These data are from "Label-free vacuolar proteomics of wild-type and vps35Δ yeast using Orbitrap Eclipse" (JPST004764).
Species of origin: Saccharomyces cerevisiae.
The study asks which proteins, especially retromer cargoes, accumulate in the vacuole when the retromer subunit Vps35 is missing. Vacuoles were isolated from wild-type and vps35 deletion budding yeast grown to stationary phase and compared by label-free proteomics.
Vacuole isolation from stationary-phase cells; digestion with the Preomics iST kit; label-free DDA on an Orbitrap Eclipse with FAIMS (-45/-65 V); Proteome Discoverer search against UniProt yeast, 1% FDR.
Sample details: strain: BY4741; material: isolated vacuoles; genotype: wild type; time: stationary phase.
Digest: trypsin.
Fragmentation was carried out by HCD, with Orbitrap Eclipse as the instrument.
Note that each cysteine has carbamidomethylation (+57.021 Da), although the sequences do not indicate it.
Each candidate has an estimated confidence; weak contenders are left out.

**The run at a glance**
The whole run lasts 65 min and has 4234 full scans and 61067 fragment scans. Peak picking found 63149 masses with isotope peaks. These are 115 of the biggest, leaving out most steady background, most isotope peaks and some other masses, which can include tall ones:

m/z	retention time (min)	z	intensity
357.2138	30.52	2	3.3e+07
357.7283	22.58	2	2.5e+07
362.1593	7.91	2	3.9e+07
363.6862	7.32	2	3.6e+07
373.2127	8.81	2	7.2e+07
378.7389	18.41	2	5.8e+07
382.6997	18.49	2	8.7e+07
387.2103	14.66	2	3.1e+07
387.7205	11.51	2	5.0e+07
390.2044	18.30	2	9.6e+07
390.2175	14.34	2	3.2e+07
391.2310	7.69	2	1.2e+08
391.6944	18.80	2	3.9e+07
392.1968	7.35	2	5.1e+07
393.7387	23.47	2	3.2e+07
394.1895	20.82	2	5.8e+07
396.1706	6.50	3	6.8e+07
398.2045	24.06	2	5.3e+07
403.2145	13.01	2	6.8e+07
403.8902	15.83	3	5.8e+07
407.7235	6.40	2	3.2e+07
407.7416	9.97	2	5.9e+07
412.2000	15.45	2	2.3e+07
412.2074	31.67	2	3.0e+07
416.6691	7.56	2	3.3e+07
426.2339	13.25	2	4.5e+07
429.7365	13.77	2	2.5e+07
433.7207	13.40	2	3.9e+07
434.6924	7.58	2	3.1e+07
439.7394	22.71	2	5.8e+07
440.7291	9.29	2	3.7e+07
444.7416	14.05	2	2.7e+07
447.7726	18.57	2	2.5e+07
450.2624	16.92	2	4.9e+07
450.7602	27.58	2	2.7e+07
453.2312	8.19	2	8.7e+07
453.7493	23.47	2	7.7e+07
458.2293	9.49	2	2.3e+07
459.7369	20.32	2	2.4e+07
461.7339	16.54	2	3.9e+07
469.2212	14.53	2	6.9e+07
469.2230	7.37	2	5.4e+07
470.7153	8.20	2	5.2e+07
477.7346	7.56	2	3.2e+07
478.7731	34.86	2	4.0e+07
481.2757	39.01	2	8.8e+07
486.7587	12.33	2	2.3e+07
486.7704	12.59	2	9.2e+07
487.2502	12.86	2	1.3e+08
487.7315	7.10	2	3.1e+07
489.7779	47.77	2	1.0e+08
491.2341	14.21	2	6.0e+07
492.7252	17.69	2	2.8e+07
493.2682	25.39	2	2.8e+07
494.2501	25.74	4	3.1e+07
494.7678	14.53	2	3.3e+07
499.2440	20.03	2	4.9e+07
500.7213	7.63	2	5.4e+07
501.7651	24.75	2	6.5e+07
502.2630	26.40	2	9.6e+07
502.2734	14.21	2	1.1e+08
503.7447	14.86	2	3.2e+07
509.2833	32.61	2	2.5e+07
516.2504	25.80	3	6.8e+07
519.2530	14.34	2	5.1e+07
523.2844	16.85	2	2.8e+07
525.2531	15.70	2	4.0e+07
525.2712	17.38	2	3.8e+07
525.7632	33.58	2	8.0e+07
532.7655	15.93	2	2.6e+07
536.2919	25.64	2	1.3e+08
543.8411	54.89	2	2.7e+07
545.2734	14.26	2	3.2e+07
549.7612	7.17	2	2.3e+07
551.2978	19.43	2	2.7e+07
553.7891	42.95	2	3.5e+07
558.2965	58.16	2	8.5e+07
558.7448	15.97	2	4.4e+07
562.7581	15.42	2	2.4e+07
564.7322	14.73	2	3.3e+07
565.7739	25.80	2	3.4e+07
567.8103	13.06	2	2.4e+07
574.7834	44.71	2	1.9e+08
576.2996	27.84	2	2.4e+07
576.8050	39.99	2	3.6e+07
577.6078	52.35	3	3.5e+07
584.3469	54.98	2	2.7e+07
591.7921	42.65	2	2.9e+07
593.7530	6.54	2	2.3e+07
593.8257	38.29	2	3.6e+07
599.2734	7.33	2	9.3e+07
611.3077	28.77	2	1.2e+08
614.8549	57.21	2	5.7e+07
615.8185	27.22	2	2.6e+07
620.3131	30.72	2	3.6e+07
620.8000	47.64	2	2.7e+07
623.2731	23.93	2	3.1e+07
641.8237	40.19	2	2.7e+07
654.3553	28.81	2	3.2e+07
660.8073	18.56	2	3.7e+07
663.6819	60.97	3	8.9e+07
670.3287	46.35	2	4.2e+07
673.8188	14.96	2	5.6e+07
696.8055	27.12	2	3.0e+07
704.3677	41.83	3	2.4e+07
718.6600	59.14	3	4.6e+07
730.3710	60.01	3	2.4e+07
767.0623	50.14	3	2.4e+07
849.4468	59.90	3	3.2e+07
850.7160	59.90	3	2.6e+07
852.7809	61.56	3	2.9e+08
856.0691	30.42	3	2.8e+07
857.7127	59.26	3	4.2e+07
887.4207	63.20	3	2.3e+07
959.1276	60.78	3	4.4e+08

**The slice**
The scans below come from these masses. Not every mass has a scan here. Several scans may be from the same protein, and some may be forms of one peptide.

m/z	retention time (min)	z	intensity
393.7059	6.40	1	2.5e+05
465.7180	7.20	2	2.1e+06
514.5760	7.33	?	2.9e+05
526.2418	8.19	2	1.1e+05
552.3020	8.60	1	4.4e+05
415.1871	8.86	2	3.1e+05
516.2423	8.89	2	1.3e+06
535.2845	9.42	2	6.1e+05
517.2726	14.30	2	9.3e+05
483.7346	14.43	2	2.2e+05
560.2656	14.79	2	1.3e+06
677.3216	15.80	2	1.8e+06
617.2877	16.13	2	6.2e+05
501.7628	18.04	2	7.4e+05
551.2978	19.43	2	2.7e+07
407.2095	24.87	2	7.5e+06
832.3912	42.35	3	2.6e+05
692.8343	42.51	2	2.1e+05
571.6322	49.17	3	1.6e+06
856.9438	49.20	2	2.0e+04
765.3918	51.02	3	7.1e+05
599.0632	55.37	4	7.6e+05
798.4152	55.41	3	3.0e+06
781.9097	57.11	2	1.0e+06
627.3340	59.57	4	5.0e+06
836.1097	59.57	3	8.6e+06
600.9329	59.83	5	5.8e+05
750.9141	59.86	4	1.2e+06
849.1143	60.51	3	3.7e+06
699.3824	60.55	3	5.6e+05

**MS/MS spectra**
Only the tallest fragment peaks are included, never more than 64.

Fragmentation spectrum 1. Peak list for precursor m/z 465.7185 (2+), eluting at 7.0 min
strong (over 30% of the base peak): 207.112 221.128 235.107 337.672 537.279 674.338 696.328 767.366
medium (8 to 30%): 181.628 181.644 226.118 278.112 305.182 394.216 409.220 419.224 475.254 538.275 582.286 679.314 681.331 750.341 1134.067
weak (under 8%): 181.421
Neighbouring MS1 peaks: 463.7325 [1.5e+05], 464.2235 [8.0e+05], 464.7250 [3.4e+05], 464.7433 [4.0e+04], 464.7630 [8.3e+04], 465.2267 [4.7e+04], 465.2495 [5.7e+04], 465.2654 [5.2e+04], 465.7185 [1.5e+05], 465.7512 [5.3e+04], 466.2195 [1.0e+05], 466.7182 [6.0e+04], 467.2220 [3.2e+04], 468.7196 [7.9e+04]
What each peak is: 696.328 (y6); 207.112 (a2); 767.366 (y7); 235.107 (b2); 582.286 (y5); 419.224 (y4); 278.112 (int NY); 305.182 (y3); 750.341 (y7-NH3)
Proposed peptide: YANYNSAK (very high)
From: V-type proton ATPase subunit C (VMA5, P31412)

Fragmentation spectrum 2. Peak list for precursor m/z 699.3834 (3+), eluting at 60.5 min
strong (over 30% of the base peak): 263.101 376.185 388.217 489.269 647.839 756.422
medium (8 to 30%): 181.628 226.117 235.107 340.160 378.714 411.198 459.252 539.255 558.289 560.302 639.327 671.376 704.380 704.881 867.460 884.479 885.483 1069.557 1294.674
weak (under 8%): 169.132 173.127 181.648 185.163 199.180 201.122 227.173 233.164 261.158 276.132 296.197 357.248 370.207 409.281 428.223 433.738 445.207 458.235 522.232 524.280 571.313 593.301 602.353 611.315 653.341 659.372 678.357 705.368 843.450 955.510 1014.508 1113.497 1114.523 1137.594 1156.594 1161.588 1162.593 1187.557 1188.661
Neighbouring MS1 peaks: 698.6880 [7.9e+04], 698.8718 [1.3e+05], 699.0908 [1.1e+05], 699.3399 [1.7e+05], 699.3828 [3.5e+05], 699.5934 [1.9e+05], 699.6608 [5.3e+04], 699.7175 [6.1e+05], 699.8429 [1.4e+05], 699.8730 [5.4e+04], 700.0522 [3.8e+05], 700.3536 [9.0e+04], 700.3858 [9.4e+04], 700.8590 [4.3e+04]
What each peak is: 756.422 (y8); 376.185 (b3); 647.839 (y13 2+); 388.217 (y4); 263.101 (b2); 489.269 (b4); 235.107 (a2); 539.255 (int PQNAQ); 560.302 (y6); 226.117 (int PQ); 1294.674 (y13); 378.714 (y8 2+); 671.376 (b6-H2O); 340.160 (int PQN); 411.198 (int PQNA); 867.460 (y9-NH3); 639.327 (y13-NH3 2+); 1069.557 (y11); 459.252 (y5); 884.479 (y9); 704.881 (y14 2+ 13C); 704.380 (y14 2+); 955.510 (y10); 233.164 (int FI-CO); 602.353 (b5); 227.173 (int IL); 199.180 (int IL-CO); 261.158 (int FI); 201.122 (int IS); 659.372 (y7); 173.127 (int IS-CO); 433.738 (y9-H2O 2+); 370.207 (y4-H2O)
Proposed peptide: DFILISLPQNAQPVTAPGSK (very high)
From: V-type proton ATPase subunit C (VMA5, P31412)

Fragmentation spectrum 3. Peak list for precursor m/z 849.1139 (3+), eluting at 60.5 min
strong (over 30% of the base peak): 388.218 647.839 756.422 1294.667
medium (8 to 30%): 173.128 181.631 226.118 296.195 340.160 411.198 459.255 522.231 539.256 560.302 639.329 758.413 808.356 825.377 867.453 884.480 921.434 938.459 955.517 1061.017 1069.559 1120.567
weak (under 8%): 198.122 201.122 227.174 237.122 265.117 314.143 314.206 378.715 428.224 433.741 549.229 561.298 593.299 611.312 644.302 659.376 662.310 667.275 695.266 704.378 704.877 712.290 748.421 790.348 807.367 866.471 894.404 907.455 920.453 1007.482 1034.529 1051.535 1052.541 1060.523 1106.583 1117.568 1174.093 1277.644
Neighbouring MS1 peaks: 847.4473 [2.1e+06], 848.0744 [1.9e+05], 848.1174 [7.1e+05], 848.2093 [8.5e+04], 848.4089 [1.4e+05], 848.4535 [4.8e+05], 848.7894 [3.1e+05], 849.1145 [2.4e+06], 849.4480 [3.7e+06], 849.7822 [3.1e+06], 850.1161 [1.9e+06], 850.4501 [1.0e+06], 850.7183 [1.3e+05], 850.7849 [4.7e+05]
Compared with scan 2, this peptide measures about 449.19 Da heavier. Shared peaks include scan 2's y8, y8 2+, y9, y10, y11, y13, y13 2+ and y14 2+. Moved by the same mass: scan 2's b2 to 712.290 (b6 here), b3 to 825.377 (b7 here), b4 to 938.459 (b8 here), b5 to 1051.535 (b9 here).
What each peak is: 756.422 (y8); 388.218 (y4); 647.839 (y13 2+); 1294.667 (y13); 539.256 (int PQNAQ); 1069.559 (y11); 560.302 (y6); 226.118 (int PQ); 639.329 (y13-NH3 2+); 459.255 (y5); 340.160 (int PQN); 411.198 (int PQNA); 938.459 (b8); 825.377 (b7); 884.480 (y9); 867.453 (y9-NH3); 173.128 (int IS-CO); 955.517 (y10); 296.195 (int LIS-H2O); 921.434 (b8-NH3); 1120.567 (b10-H2O); 201.122 (int IS); 314.206 (int LIS); 1277.644 (y13-NH3); 807.367 (b7-H2O); 1052.541 (y11-NH3); 1051.535 (b9); 920.453 (b8-H2O); 866.471 (y9-H2O); 378.715 (y8 2+); 712.290 (b6); 704.877 (y14 2+ 13C); 433.741 (y9-H2O 2+); 314.143 (int QNA); 227.174 (int IL); 704.378 (y14 2+); 659.376 (y7); 695.266 (b6-NH3); 265.117 (b2); 237.122 (a2); 198.122 (int PQ-CO)
Proposed peptide: YTANDFILISLPQNAQPVTAPGSK (very high)
From: V-type proton ATPase subunit C (VMA5, P31412)

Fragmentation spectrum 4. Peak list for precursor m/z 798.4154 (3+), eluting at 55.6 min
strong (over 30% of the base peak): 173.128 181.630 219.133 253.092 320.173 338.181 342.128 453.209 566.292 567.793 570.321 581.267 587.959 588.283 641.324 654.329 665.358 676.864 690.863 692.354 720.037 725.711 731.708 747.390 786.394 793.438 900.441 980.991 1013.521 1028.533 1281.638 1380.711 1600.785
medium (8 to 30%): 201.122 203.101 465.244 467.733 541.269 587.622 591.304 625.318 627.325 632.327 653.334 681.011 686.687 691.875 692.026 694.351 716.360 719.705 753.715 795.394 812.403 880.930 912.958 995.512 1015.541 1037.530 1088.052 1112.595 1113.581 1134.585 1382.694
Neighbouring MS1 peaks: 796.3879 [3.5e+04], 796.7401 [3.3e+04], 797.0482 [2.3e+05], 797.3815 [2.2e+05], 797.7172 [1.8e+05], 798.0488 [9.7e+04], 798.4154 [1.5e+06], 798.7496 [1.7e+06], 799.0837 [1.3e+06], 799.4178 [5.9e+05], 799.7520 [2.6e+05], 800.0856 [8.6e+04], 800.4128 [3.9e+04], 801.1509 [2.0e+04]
What each peak is: 338.181 (b3); 1013.521 (y9); 566.292 (b5); 665.358 (b6); 900.441 (y8); 453.209 (b4); 690.863 (b12 2+); 641.324 (b11 2+); 320.173 (b3-H2O); 219.133 (y2); 173.128 (a2); 1028.533 (y18 2+); 747.390 (b13 2+); 342.128 (int PED); 253.092 (int HD); 567.793 (b10 2+); 786.394 (y7); 1281.638 (b11); 1600.785 (y14); 731.708 (y19 3+); 570.321 (y5); 1380.711 (b12); 980.991 (b17 2+); 1112.595 (y10); 201.122 (b2); 465.244 (int HDIV); 203.101 (int TT); 1037.530 (b18 2+); 1088.052 (b19 2+); 1134.585 (b10); 632.327 (b11-H2O 2+); 995.512 (y9-H2O)
Proposed peptide: SLHDIVKPEDFVLNSEHLTTV (very high)
From: V-type proton ATPase subunit C (VMA5, P31412)

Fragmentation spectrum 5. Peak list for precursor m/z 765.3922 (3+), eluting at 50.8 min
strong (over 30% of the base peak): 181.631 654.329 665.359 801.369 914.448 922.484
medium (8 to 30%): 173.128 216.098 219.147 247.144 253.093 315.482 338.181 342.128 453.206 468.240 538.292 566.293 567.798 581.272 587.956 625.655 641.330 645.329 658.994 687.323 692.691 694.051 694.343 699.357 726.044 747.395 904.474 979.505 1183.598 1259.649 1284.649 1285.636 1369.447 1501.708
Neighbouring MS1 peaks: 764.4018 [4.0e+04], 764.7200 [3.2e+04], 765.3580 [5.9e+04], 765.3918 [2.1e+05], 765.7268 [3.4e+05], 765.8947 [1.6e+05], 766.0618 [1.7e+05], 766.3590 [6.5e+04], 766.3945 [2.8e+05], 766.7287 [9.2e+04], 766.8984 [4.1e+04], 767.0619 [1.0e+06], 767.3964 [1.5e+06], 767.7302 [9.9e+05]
Compared with scan 4, the neutral mass is about 99.07 Da lighter. Recurring here: that scan's b3, b4, b5, b6, b10 2+, b11 2+ and b13 2+. Shifted by that mass: scan 4's y7 to 687.323 (y6 here), y8 to 801.369 (y7 here), y9 to 914.448 (y8 here), y14 to 1501.708 (y13 here).
What each peak is: 914.448 (y8); 801.369 (y7); 665.359 (b6); 338.181 (b3); 566.293 (b5); 641.330 (b11 2+); 1501.708 (y13); 453.206 (b4); 747.395 (b13 2+); 173.128 (a2); 687.323 (y6); 567.798 (b10 2+); 342.128 (int PED); 538.292 (a5)
Proposed peptide: SLHDIVKPEDFVLNSEHLTT (very high)
From: V-type proton ATPase subunit C (VMA5, P31412)

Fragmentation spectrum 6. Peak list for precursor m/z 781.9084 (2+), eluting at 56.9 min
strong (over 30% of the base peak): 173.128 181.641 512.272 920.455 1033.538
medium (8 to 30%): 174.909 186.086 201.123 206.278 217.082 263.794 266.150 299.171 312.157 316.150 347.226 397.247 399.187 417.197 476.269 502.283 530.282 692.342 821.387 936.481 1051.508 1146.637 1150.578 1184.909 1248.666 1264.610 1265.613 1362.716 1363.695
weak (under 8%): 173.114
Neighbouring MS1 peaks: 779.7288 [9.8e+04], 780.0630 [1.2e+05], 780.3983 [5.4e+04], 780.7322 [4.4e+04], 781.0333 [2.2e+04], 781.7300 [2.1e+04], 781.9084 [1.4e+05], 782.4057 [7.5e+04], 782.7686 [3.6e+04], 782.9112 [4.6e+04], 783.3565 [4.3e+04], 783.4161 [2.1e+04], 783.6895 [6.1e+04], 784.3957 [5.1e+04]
What each peak is: 1033.538 (y9); 920.455 (y8); 173.128 (a2); 512.272 (b5-H2O); 821.387 (y7); 399.187 (b4-H2O); 417.197 (b4); 692.342 (y6); 201.123 (b2); 530.282 (b5); 316.150 (b3); 502.283 (a5); 347.226 (y3); 476.269 (y4); 217.082 (int DT)
Proposed peptide: SLDTLIVESEELSK (very high)
From: V-type proton ATPase subunit C (VMA5, P31412)

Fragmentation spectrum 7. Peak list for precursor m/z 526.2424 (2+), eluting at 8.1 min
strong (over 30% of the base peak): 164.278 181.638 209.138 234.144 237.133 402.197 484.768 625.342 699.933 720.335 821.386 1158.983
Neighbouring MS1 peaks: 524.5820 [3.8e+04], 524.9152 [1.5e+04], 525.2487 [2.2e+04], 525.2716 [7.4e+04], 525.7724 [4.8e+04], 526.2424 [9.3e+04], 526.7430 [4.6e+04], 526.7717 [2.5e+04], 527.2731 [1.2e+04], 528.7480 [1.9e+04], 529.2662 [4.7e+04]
What each peak is: 821.386 (y7); 234.144 (y2); 402.197 (y7-H2O 2+); 720.335 (y6)
Proposed peptide: ETTDEEISK (high)
From: Uncharacterized protein MRP8 (MRP8, P35719)

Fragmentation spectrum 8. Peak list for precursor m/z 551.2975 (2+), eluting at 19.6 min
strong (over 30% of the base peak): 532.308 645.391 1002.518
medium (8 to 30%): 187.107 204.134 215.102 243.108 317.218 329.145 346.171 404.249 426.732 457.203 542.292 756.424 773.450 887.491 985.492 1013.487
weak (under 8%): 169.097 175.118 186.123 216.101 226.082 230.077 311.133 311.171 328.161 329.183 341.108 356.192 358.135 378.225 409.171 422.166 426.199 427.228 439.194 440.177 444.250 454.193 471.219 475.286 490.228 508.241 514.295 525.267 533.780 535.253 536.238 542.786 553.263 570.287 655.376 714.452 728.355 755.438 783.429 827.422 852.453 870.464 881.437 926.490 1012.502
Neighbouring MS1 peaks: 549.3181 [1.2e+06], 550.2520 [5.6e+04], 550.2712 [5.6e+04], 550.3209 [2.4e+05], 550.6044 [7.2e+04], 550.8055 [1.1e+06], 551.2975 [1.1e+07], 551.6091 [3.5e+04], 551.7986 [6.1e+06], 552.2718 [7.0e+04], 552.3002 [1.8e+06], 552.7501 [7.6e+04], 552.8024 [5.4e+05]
What each peak is: 532.308 (y6); 645.391 (y7); 1002.518 (y10); 887.491 (y9); 204.134 (y2); 457.203 (b4); 215.102 (b2); 243.108 (int NQ); 404.249 (y4); 542.292 (prec-H2O 2+); 773.450 (y8); 756.424 (y8-NH3); 187.107 (a2); 985.492 (y10-NH3); 329.145 (b3); 317.218 (y3); 475.286 (y5); 358.135 (int DNQ); 542.786 (prec-NH3 2+); 570.287 (b5); 440.177 (b4-NH3); 870.464 (y9-NH3); 356.192 (int NQI); 553.263 (b5-NH3); 471.219 (int DNQI); 311.133 (b3-H2O); 444.250 (y9 2+); 186.123 (y2-H2O); 378.225 (y8-H2O 2+); 230.077 (int DN); 439.194 (b4-H2O); 881.437 (b9-NH3); 755.438 (y8-H2O); 514.295 (y6-H2O); 329.183 (int IGAS)
Proposed peptide: VDNQIGASIGK (very high)
From: V-type proton ATPase subunit C (VMA5, P31412)

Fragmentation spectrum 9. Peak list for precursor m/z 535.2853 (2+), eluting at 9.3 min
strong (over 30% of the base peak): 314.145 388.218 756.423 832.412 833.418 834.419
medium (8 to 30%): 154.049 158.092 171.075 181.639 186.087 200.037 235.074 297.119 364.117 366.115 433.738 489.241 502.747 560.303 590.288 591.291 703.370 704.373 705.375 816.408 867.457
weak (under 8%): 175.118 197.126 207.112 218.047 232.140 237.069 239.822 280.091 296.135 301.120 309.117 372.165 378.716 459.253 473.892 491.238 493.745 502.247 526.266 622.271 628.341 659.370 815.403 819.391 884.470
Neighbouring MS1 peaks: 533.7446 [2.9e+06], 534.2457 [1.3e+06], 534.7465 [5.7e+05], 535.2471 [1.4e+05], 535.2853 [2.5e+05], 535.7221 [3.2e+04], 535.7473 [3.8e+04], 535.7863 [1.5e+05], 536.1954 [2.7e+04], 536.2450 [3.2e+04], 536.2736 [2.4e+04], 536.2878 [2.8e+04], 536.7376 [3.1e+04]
Against scan 2, this peptide measures about 1026.57 Da lighter. Recurring here: scan 2's y4, y5, y6, y7, y8 and y8 2+.
What each peak is: 756.423 (y8); 388.218 (y4); 314.145 (b3); 560.303 (y6); 158.092 (a2); 186.087 (b2); 297.119 (b3-NH3); 433.738 (y9-H2O 2+); 867.457 (y9-NH3); 378.716 (y8 2+); 459.253 (y5); 659.370 (y7); 819.391 (b9-NH3); 296.135 (b3-H2O)
Proposed peptide: NAQPVTAPGSK (very high)
From: V-type proton ATPase subunit C (VMA5, P31412)

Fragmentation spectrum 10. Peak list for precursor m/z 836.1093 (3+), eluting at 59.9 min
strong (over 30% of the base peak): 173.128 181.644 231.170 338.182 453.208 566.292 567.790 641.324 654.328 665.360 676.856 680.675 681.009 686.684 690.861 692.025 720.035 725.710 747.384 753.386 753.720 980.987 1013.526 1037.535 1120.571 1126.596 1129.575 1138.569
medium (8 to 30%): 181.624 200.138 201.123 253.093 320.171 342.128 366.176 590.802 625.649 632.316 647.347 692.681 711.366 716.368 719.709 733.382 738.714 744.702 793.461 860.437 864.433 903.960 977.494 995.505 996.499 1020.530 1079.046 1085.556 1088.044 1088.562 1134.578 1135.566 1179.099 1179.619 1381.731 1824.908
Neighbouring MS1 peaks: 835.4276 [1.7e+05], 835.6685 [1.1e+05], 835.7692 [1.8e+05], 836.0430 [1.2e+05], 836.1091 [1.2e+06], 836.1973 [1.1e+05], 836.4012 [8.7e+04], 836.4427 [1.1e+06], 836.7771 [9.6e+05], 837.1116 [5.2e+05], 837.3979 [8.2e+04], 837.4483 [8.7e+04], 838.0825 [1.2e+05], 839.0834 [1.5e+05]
Relative to scan 4, the neutral mass is about 113.08 Da heavier. Recurring here: that scan's b6, b10, b10 2+, b11 2+, b12 2+, b17 2+, b18 2+ and b19 2+. Shifted by that mass: that scan's y8 to 1013.526 (y9 here), y9 to 1126.596 (y10 here).
What each peak is: 665.360 (b6); 566.292 (b5); 1129.575 (b20-H2O 2+); 641.324 (b11 2+); 453.208 (b4); 338.182 (b3); 1037.535 (b18 2+); 980.987 (b17 2+); 690.861 (b12 2+); 173.128 (a2); 1126.596 (y10); 1013.526 (y9); 1138.569 (b20 2+); 231.170 (y2); 567.790 (b10 2+); 1079.046 (b19-H2O 2+); 1088.044 (b19 2+); 342.128 (int PED); 201.123 (b2); 320.171 (b3-H2O); 793.461 (b7); 996.499 (y9-NH3); 1179.099 (b21-H2O 2+); 995.505 (y9-H2O); 1134.578 (b10); 366.176 (int LHD); 253.093 (int HD); 647.347 (b6-H2O); 632.316 (b11-H2O 2+)
Proposed peptide: SLHDIVKPEDFVLNSEHLTTVL (very high)
From: V-type proton ATPase subunit C (VMA5, P31412)

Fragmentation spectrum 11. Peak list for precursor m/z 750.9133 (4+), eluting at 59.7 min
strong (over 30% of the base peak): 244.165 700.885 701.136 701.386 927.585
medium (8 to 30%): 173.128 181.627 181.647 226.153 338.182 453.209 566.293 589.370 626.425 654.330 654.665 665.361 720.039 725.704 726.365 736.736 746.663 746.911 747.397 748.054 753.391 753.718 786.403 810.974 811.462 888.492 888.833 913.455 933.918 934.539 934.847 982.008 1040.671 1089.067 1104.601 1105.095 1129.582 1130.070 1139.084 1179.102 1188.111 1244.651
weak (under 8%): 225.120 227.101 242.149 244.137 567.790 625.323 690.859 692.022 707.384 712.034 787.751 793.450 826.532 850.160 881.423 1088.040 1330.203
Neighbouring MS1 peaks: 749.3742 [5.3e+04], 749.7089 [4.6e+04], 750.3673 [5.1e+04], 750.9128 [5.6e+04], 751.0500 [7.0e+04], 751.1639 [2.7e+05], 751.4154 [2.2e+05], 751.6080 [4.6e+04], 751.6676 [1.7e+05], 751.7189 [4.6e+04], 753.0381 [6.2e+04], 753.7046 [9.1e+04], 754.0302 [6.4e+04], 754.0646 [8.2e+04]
Against scan 10, the neutral mass is about 494.32 Da heavier. The peaks in common include scan 10's b3, b4, b5, b6, b7, b10 2+, b12 2+ and b19 2+.
What each peak is: 244.165 (y2); 701.136 (y25 4+ 13C); 701.386 (y25 4+ 13C2); 700.885 (y25 4+); 927.585 (y9); 654.665 (b17 3+ 13C); 746.663 (prec-NH3 4+); 1244.651 (b22 2+); 747.397 (b13 2+); 665.361 (b6); 654.330 (b17 3+); 888.833 (y24 3+ 13C); 338.182 (b3); 1188.111 (b21 2+); 1130.070 (b20-NH3 2+); 746.911 (prec-NH3 4+ 13C); 1129.582 (b20-H2O 2+); 1105.095 (y20 2+ 13C); 173.128 (a2); 736.736 (y20 3+); 1040.671 (y10); 810.974 (y15 2+); 566.293 (b5); 453.209 (b4); 888.492 (y24 3+); 226.153 (y2-H2O); 589.370 (y11 2+); 1179.102 (b21-H2O 2+); 725.704 (b19 3+); 1104.601 (y20 2+); 626.425 (y6); 793.450 (b7); 690.859 (b12 2+); 826.532 (y8); 850.160 (y23 3+); 567.790 (b10 2+); 692.022 (b18 3+); 1088.040 (b19 2+); 227.101 (int PE)
Proposed peptide: SLHDIVKPEDFVLNSEHLTTVLVAVPK (very high)
From: V-type proton ATPase subunit C (VMA5, P31412)

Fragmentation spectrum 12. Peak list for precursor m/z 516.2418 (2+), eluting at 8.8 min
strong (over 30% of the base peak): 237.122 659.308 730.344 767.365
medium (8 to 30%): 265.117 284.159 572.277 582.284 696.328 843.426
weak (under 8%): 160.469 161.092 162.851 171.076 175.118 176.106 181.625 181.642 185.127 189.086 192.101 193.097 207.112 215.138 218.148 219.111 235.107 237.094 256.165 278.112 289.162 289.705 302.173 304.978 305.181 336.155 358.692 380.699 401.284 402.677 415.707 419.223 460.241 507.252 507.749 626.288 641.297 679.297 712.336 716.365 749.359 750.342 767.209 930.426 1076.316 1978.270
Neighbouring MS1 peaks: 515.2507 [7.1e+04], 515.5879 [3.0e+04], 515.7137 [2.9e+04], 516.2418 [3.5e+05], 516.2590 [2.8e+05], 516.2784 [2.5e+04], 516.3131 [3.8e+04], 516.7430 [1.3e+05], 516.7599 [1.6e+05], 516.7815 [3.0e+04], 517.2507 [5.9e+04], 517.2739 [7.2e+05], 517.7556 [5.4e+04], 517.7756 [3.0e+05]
Relative to scan 1, this peptide measures about 101.05 Da heavier. The peaks in common include that scan's y3, y4, y5, y6 and y7. Shifted by that mass: scan 1's b2 to 336.155 (b3 here).
What each peak is: 237.122 (a2); 767.365 (y7); 696.328 (y6); 265.117 (b2); 582.284 (y5); 305.181 (y3); 419.223 (y4); 750.342 (y7-NH3); 930.426 (y8); 235.107 (int YA); 336.155 (b3); 679.297 (y6-NH3); 207.112 (int YA-CO); 749.359 (y7-H2O); 278.112 (int NY); 218.148 (y2)
Proposed peptide: TYANYNSAK (very high)
From: V-type proton ATPase subunit C (VMA5, P31412)

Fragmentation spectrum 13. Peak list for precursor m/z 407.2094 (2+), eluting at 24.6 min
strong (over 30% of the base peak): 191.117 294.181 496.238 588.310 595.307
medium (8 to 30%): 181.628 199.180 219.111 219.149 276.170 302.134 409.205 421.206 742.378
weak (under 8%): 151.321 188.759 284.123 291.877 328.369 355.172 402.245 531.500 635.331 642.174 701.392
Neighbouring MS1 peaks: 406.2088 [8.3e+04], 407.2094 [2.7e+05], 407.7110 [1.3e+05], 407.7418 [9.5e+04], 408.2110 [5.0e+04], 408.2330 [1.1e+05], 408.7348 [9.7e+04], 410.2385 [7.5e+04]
What each peak is: 191.117 (a2); 595.307 (y5); 294.181 (y2); 496.238 (y4); 219.111 (b2); 302.134 (int VSD); 409.205 (y3); 742.378 (y6); 276.170 (y2-H2O); 284.123 (int VSD-H2O)
Proposed peptide: AFVSDFK (very high)
From: V-type proton ATPase subunit C (VMA5, P31412)

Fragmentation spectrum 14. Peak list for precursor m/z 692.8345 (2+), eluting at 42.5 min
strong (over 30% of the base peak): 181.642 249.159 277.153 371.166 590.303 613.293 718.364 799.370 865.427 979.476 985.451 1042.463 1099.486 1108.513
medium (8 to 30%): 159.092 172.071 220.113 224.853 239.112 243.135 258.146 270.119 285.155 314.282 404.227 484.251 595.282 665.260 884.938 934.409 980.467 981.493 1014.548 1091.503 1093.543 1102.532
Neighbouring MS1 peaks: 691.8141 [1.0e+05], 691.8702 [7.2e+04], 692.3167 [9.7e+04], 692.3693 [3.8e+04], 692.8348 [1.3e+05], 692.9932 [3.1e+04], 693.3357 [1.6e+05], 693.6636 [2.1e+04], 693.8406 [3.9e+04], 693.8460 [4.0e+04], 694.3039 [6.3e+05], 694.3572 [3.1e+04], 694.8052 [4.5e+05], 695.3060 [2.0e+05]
What each peak is: 249.159 (a2); 1108.513 (y8); 979.476 (y7); 590.303 (y4); 277.153 (b2); 865.427 (y6); 718.364 (y5); 1091.503 (b8-H2O); 404.227 (y3); 159.092 (immonium W); 243.135 (int LE)
Proposed peptide: YLENFQWQTR (very high)
From: V-type proton ATPase subunit C (VMA5, P31412)

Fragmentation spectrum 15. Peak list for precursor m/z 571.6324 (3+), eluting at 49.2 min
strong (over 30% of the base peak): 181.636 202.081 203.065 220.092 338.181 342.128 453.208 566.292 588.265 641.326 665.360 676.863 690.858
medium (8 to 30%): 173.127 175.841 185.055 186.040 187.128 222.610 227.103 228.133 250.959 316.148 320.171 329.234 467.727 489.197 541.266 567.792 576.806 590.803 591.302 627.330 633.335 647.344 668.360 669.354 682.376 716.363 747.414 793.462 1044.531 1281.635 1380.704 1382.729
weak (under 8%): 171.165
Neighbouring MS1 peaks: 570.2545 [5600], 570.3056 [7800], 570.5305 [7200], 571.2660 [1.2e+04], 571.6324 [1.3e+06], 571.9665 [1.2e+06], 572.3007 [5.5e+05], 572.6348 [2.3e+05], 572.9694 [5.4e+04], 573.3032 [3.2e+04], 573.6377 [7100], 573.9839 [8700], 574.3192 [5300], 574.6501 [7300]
Relative to scan 5, the neutral mass is about 581.28 Da lighter. Recurring here: scan 5's b3, b4, b5, b6, b10 2+ and b11 2+. Moved by the same mass: that scan's y7 to 220.092 (y2 here).
What each peak is: 641.326 (b11 2+); 665.360 (b6); 203.065 (y2-NH3); 690.858 (b12 2+); 566.292 (b5); 453.208 (b4); 342.128 (int PED); 220.092 (y2); 202.081 (y2-H2O); 338.181 (b3); 588.265 (int PEDFV); 567.792 (b10 2+); 316.148 (y3-NH3); 1281.635 (b11); 489.197 (int PEDF); 1380.704 (b12); 228.133 (int LN); 320.171 (b3-H2O); 793.462 (b7); 173.127 (a2); 647.344 (b6-H2O); 227.103 (int PE)
Proposed peptide: SLHDIVKPEDFVLNS (very high)
From: V-type proton ATPase subunit C (VMA5, P31412)

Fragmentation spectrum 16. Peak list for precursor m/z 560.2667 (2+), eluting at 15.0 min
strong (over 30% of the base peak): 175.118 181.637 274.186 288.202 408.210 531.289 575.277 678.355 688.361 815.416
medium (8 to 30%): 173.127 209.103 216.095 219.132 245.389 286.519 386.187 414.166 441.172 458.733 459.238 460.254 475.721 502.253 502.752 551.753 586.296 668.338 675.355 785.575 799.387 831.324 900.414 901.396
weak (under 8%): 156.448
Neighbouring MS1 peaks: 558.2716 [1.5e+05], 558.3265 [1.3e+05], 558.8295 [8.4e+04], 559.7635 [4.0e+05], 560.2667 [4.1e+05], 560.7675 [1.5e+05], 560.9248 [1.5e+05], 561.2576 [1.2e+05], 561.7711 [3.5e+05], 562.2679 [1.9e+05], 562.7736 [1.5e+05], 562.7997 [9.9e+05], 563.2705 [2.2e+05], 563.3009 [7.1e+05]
What each peak is: 274.186 (y2); 575.277 (y5); 688.361 (y6); 175.118 (y1); 460.254 (y4); 551.753 (prec-NH3 2+); 799.387 (y7-NH3)
Proposed peptide: ESSQLDADVR (very high)
From: V-type proton ATPase subunit C (VMA5, P31412)

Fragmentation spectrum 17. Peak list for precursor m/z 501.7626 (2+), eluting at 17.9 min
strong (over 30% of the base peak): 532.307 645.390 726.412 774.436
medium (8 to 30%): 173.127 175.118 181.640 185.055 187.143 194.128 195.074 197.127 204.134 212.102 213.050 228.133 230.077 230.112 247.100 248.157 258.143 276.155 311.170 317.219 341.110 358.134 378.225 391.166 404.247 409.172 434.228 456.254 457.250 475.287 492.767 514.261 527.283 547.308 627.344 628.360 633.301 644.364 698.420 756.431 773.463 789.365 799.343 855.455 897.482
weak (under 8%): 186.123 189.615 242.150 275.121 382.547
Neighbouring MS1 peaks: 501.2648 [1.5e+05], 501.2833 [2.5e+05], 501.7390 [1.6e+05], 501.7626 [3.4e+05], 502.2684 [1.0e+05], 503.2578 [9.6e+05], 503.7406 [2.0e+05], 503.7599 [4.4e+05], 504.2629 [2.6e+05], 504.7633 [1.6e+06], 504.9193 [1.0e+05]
Compared with scan 8, this peptide measures about 99.07 Da lighter. Recurring here: scan 8's y2, y3, y4, y5, y6, y7 and y8. Moved by the same mass: that scan's b3 to 230.077 (b2 here), b4 to 358.134 (b3 here).
What each peak is: 532.307 (y6); 645.390 (y7); 358.134 (b3); 258.143 (y6-NH3 2+); 204.134 (y2); 756.431 (y8-NH3); 475.287 (y5); 230.077 (b2); 404.247 (y4); 773.463 (y8); 317.219 (y3); 628.360 (y7-NH3); 378.225 (y8-H2O 2+); 492.767 (prec-H2O 2+); 341.110 (b3-NH3); 213.050 (b2-NH3); 242.150 (int IGA); 186.123 (y2-H2O)
Proposed peptide: DNQIGASIGK (very high)
From: V-type proton ATPase subunit C (VMA5, P31412)

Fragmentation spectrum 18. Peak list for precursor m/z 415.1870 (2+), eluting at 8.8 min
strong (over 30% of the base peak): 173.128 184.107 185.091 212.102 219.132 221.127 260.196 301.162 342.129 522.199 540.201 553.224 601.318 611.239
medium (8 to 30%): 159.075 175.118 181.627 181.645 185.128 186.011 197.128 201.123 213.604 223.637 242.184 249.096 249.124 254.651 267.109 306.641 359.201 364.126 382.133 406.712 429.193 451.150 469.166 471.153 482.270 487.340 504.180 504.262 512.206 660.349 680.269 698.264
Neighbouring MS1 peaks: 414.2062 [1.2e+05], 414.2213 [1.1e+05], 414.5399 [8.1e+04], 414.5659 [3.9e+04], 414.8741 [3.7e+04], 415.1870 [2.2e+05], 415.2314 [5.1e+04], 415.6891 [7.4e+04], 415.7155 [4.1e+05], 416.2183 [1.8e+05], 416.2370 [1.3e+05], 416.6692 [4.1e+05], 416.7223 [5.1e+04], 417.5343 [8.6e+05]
What each peak is: 611.239 (b6); 522.199 (b5-H2O); 219.132 (y2); 540.201 (b5); 249.096 (b2-H2O); 680.269 (b7-H2O); 267.109 (b2); 201.123 (y2-H2O); 512.206 (a5); 364.126 (b3-H2O); 469.166 (b4); 451.150 (b4-H2O); 698.264 (b7); 382.133 (b3)
Proposed peptide: EHDSAASL (very high)
From: V-type proton ATPase subunit C (VMA5, P31412)

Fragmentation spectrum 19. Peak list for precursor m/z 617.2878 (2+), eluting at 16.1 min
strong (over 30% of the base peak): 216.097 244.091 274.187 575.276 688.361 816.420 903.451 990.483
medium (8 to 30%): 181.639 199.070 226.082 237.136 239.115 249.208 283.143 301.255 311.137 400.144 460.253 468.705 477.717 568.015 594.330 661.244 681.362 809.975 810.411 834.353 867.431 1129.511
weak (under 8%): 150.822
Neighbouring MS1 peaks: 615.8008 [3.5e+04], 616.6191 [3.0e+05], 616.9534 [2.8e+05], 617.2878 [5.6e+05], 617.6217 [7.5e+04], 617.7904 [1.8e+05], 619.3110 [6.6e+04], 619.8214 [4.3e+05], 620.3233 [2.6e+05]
Against scan 16, this peptide measures about 114.04 Da heavier. The peaks in common include that scan's y2, y4, y5 and y6.
What each peak is: 990.483 (y9); 274.187 (y2); 244.091 (b2); 575.276 (y5); 688.361 (y6); 903.451 (y8); 216.097 (a2); 816.420 (y7); 460.253 (y4); 226.082 (b2-H2O); 400.144 (b4-H2O)
Proposed peptide: NESSQLDADVR (very high)
From: V-type proton ATPase subunit C (VMA5, P31412)

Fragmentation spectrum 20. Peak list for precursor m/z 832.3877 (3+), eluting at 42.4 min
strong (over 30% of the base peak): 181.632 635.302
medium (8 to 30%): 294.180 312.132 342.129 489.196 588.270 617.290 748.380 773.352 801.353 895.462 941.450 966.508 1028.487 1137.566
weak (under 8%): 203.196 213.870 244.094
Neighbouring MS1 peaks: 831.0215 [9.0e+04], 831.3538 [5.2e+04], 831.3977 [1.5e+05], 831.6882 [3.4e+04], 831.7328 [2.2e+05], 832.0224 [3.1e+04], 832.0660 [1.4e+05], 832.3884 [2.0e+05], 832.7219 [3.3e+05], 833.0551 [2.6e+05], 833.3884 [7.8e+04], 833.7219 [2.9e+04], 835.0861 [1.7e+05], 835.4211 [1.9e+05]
What each peak is: 635.302 (y5); 773.352 (b7); 748.380 (y6); 312.132 (b3); 294.180 (y2); 588.270 (b5); 1028.487 (b10); 489.196 (int PEDF); 895.462 (y7); 617.290 (y5-H2O); 941.450 (b9); 966.508 (y8); 1137.566 (y10); 342.129 (int PED); 244.094 (int QD)
Proposed peptide: SSHLYGQPASSQDGNAFIPEDFK (very high)
From: Bax inhibitor 1 (BXI1, P48558)

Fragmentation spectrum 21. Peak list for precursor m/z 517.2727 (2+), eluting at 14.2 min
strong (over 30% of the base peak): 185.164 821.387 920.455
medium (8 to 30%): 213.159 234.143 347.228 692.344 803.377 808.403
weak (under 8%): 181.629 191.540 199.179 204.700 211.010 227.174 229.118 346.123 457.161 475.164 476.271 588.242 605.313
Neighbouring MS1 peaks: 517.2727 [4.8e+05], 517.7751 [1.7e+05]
Relative to scan 6, this peptide measures about 529.27 Da lighter. The peaks in common include that scan's y3, y4, y6, y7 and y8.
What each peak is: 821.387 (y7); 185.164 (a2); 920.455 (y8); 213.159 (b2); 692.344 (y6); 803.377 (y7-H2O); 347.228 (y3); 234.143 (y2); 229.118 (int VE); 346.123 (int ESE); 475.164 (int ESEE); 605.313 (y5); 476.271 (y4)
Proposed peptide: IVESEELSK (very high)
From: V-type proton ATPase subunit C (VMA5, P31412)

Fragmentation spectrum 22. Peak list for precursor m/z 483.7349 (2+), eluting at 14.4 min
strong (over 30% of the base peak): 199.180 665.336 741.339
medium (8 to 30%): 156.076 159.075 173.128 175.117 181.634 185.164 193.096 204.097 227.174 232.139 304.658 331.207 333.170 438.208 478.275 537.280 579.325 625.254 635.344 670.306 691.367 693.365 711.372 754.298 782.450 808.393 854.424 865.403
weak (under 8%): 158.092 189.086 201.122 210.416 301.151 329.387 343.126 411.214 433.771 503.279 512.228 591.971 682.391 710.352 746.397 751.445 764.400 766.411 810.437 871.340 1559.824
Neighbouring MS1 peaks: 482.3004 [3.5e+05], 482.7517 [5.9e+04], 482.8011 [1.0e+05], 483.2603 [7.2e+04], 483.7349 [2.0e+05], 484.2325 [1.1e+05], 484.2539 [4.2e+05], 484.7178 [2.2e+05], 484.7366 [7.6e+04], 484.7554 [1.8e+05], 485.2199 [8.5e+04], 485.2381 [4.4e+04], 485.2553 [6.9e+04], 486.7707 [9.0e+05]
What each peak is: -
Proposed peptide: no peptide assigned

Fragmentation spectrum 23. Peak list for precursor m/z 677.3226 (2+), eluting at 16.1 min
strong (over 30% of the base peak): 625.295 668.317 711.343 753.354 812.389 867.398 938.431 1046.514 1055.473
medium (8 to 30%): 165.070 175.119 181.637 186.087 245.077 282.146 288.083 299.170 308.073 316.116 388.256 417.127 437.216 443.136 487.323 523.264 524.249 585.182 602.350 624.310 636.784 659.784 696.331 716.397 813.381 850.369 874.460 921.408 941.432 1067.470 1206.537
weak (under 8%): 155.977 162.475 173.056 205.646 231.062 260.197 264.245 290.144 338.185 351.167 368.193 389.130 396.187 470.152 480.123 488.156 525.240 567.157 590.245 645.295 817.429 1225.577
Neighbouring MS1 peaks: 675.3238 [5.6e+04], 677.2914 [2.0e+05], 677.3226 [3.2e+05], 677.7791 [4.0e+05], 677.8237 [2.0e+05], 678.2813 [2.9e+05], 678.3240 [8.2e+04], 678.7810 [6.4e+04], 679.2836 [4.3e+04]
What each peak is: 625.295 (b6-H2O); 668.317 (prec-H2O 2+); 812.389 (y7); 1055.473 (y9); 711.343 (y6); 524.249 (b5-H2O); 175.119 (y1); 941.432 (y8); 186.087 (b2); 813.381 (b8-H2O); 299.170 (b3); 624.310 (y5); 523.264 (y4); 282.146 (b3-NH3); 1225.577 (y11); 396.187 (b4-NH3); 338.185 (y2)
Proposed peptide: QGLNETSTNAYR (very high)
From: V-type proton ATPase subunit C (VMA5, P31412)

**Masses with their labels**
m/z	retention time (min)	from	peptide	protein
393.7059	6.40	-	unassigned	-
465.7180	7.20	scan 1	YANYNSAK	VMA5
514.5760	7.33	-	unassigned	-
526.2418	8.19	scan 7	ETTDEEISK	MRP8
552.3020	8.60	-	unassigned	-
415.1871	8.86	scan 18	EHDSAASL	VMA5
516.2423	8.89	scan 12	TYANYNSAK	VMA5
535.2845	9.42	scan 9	NAQPVTAPGSK	VMA5
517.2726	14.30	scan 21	IVESEELSK	VMA5
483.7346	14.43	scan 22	unassigned	-
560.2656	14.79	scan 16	ESSQLDADVR	VMA5
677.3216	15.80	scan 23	QGLNETSTNAYR	VMA5
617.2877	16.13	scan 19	NESSQLDADVR	VMA5
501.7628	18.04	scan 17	DNQIGASIGK	VMA5
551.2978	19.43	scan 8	VDNQIGASIGK	VMA5
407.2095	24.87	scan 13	AFVSDFK	VMA5
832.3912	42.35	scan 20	SSHLYGQPASSQDGNAFIPEDFK	BXI1
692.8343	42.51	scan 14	YLENFQWQTR	VMA5
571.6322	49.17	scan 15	SLHDIVKPEDFVLNS	VMA5
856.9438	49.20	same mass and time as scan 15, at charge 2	SLHDIVKPEDFVLNS	VMA5
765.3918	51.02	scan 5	SLHDIVKPEDFVLNSEHLTT	VMA5
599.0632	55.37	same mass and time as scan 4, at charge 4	SLHDIVKPEDFVLNSEHLTTV	VMA5
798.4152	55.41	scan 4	SLHDIVKPEDFVLNSEHLTTV	VMA5
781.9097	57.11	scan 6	SLDTLIVESEELSK	VMA5
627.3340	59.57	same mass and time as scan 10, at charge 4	SLHDIVKPEDFVLNSEHLTTVL	VMA5
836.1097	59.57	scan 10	SLHDIVKPEDFVLNSEHLTTVL	VMA5
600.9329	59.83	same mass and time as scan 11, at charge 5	SLHDIVKPEDFVLNSEHLTTVLVAVPK	VMA5
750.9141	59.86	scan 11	SLHDIVKPEDFVLNSEHLTTVLVAVPK	VMA5
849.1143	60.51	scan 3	YTANDFILISLPQNAQPVTAPGSK	VMA5
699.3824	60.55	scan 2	DFILISLPQNAQPVTAPGSK	VMA5

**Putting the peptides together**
- Scans 1, 2, 3, 4, 5, 6, 8, 9, 10, 11, 12, 13, 14, 15, 16, 17, 18, 19, 21 and 23: 20 peptides of V-type proton ATPase subunit C (VMA5, P31412). These scans cover residues 6-29, 43-49, 57-81, 87-98, 110-119, 136-146, 148-156, 174-200 and 273-280 of its 392 residues.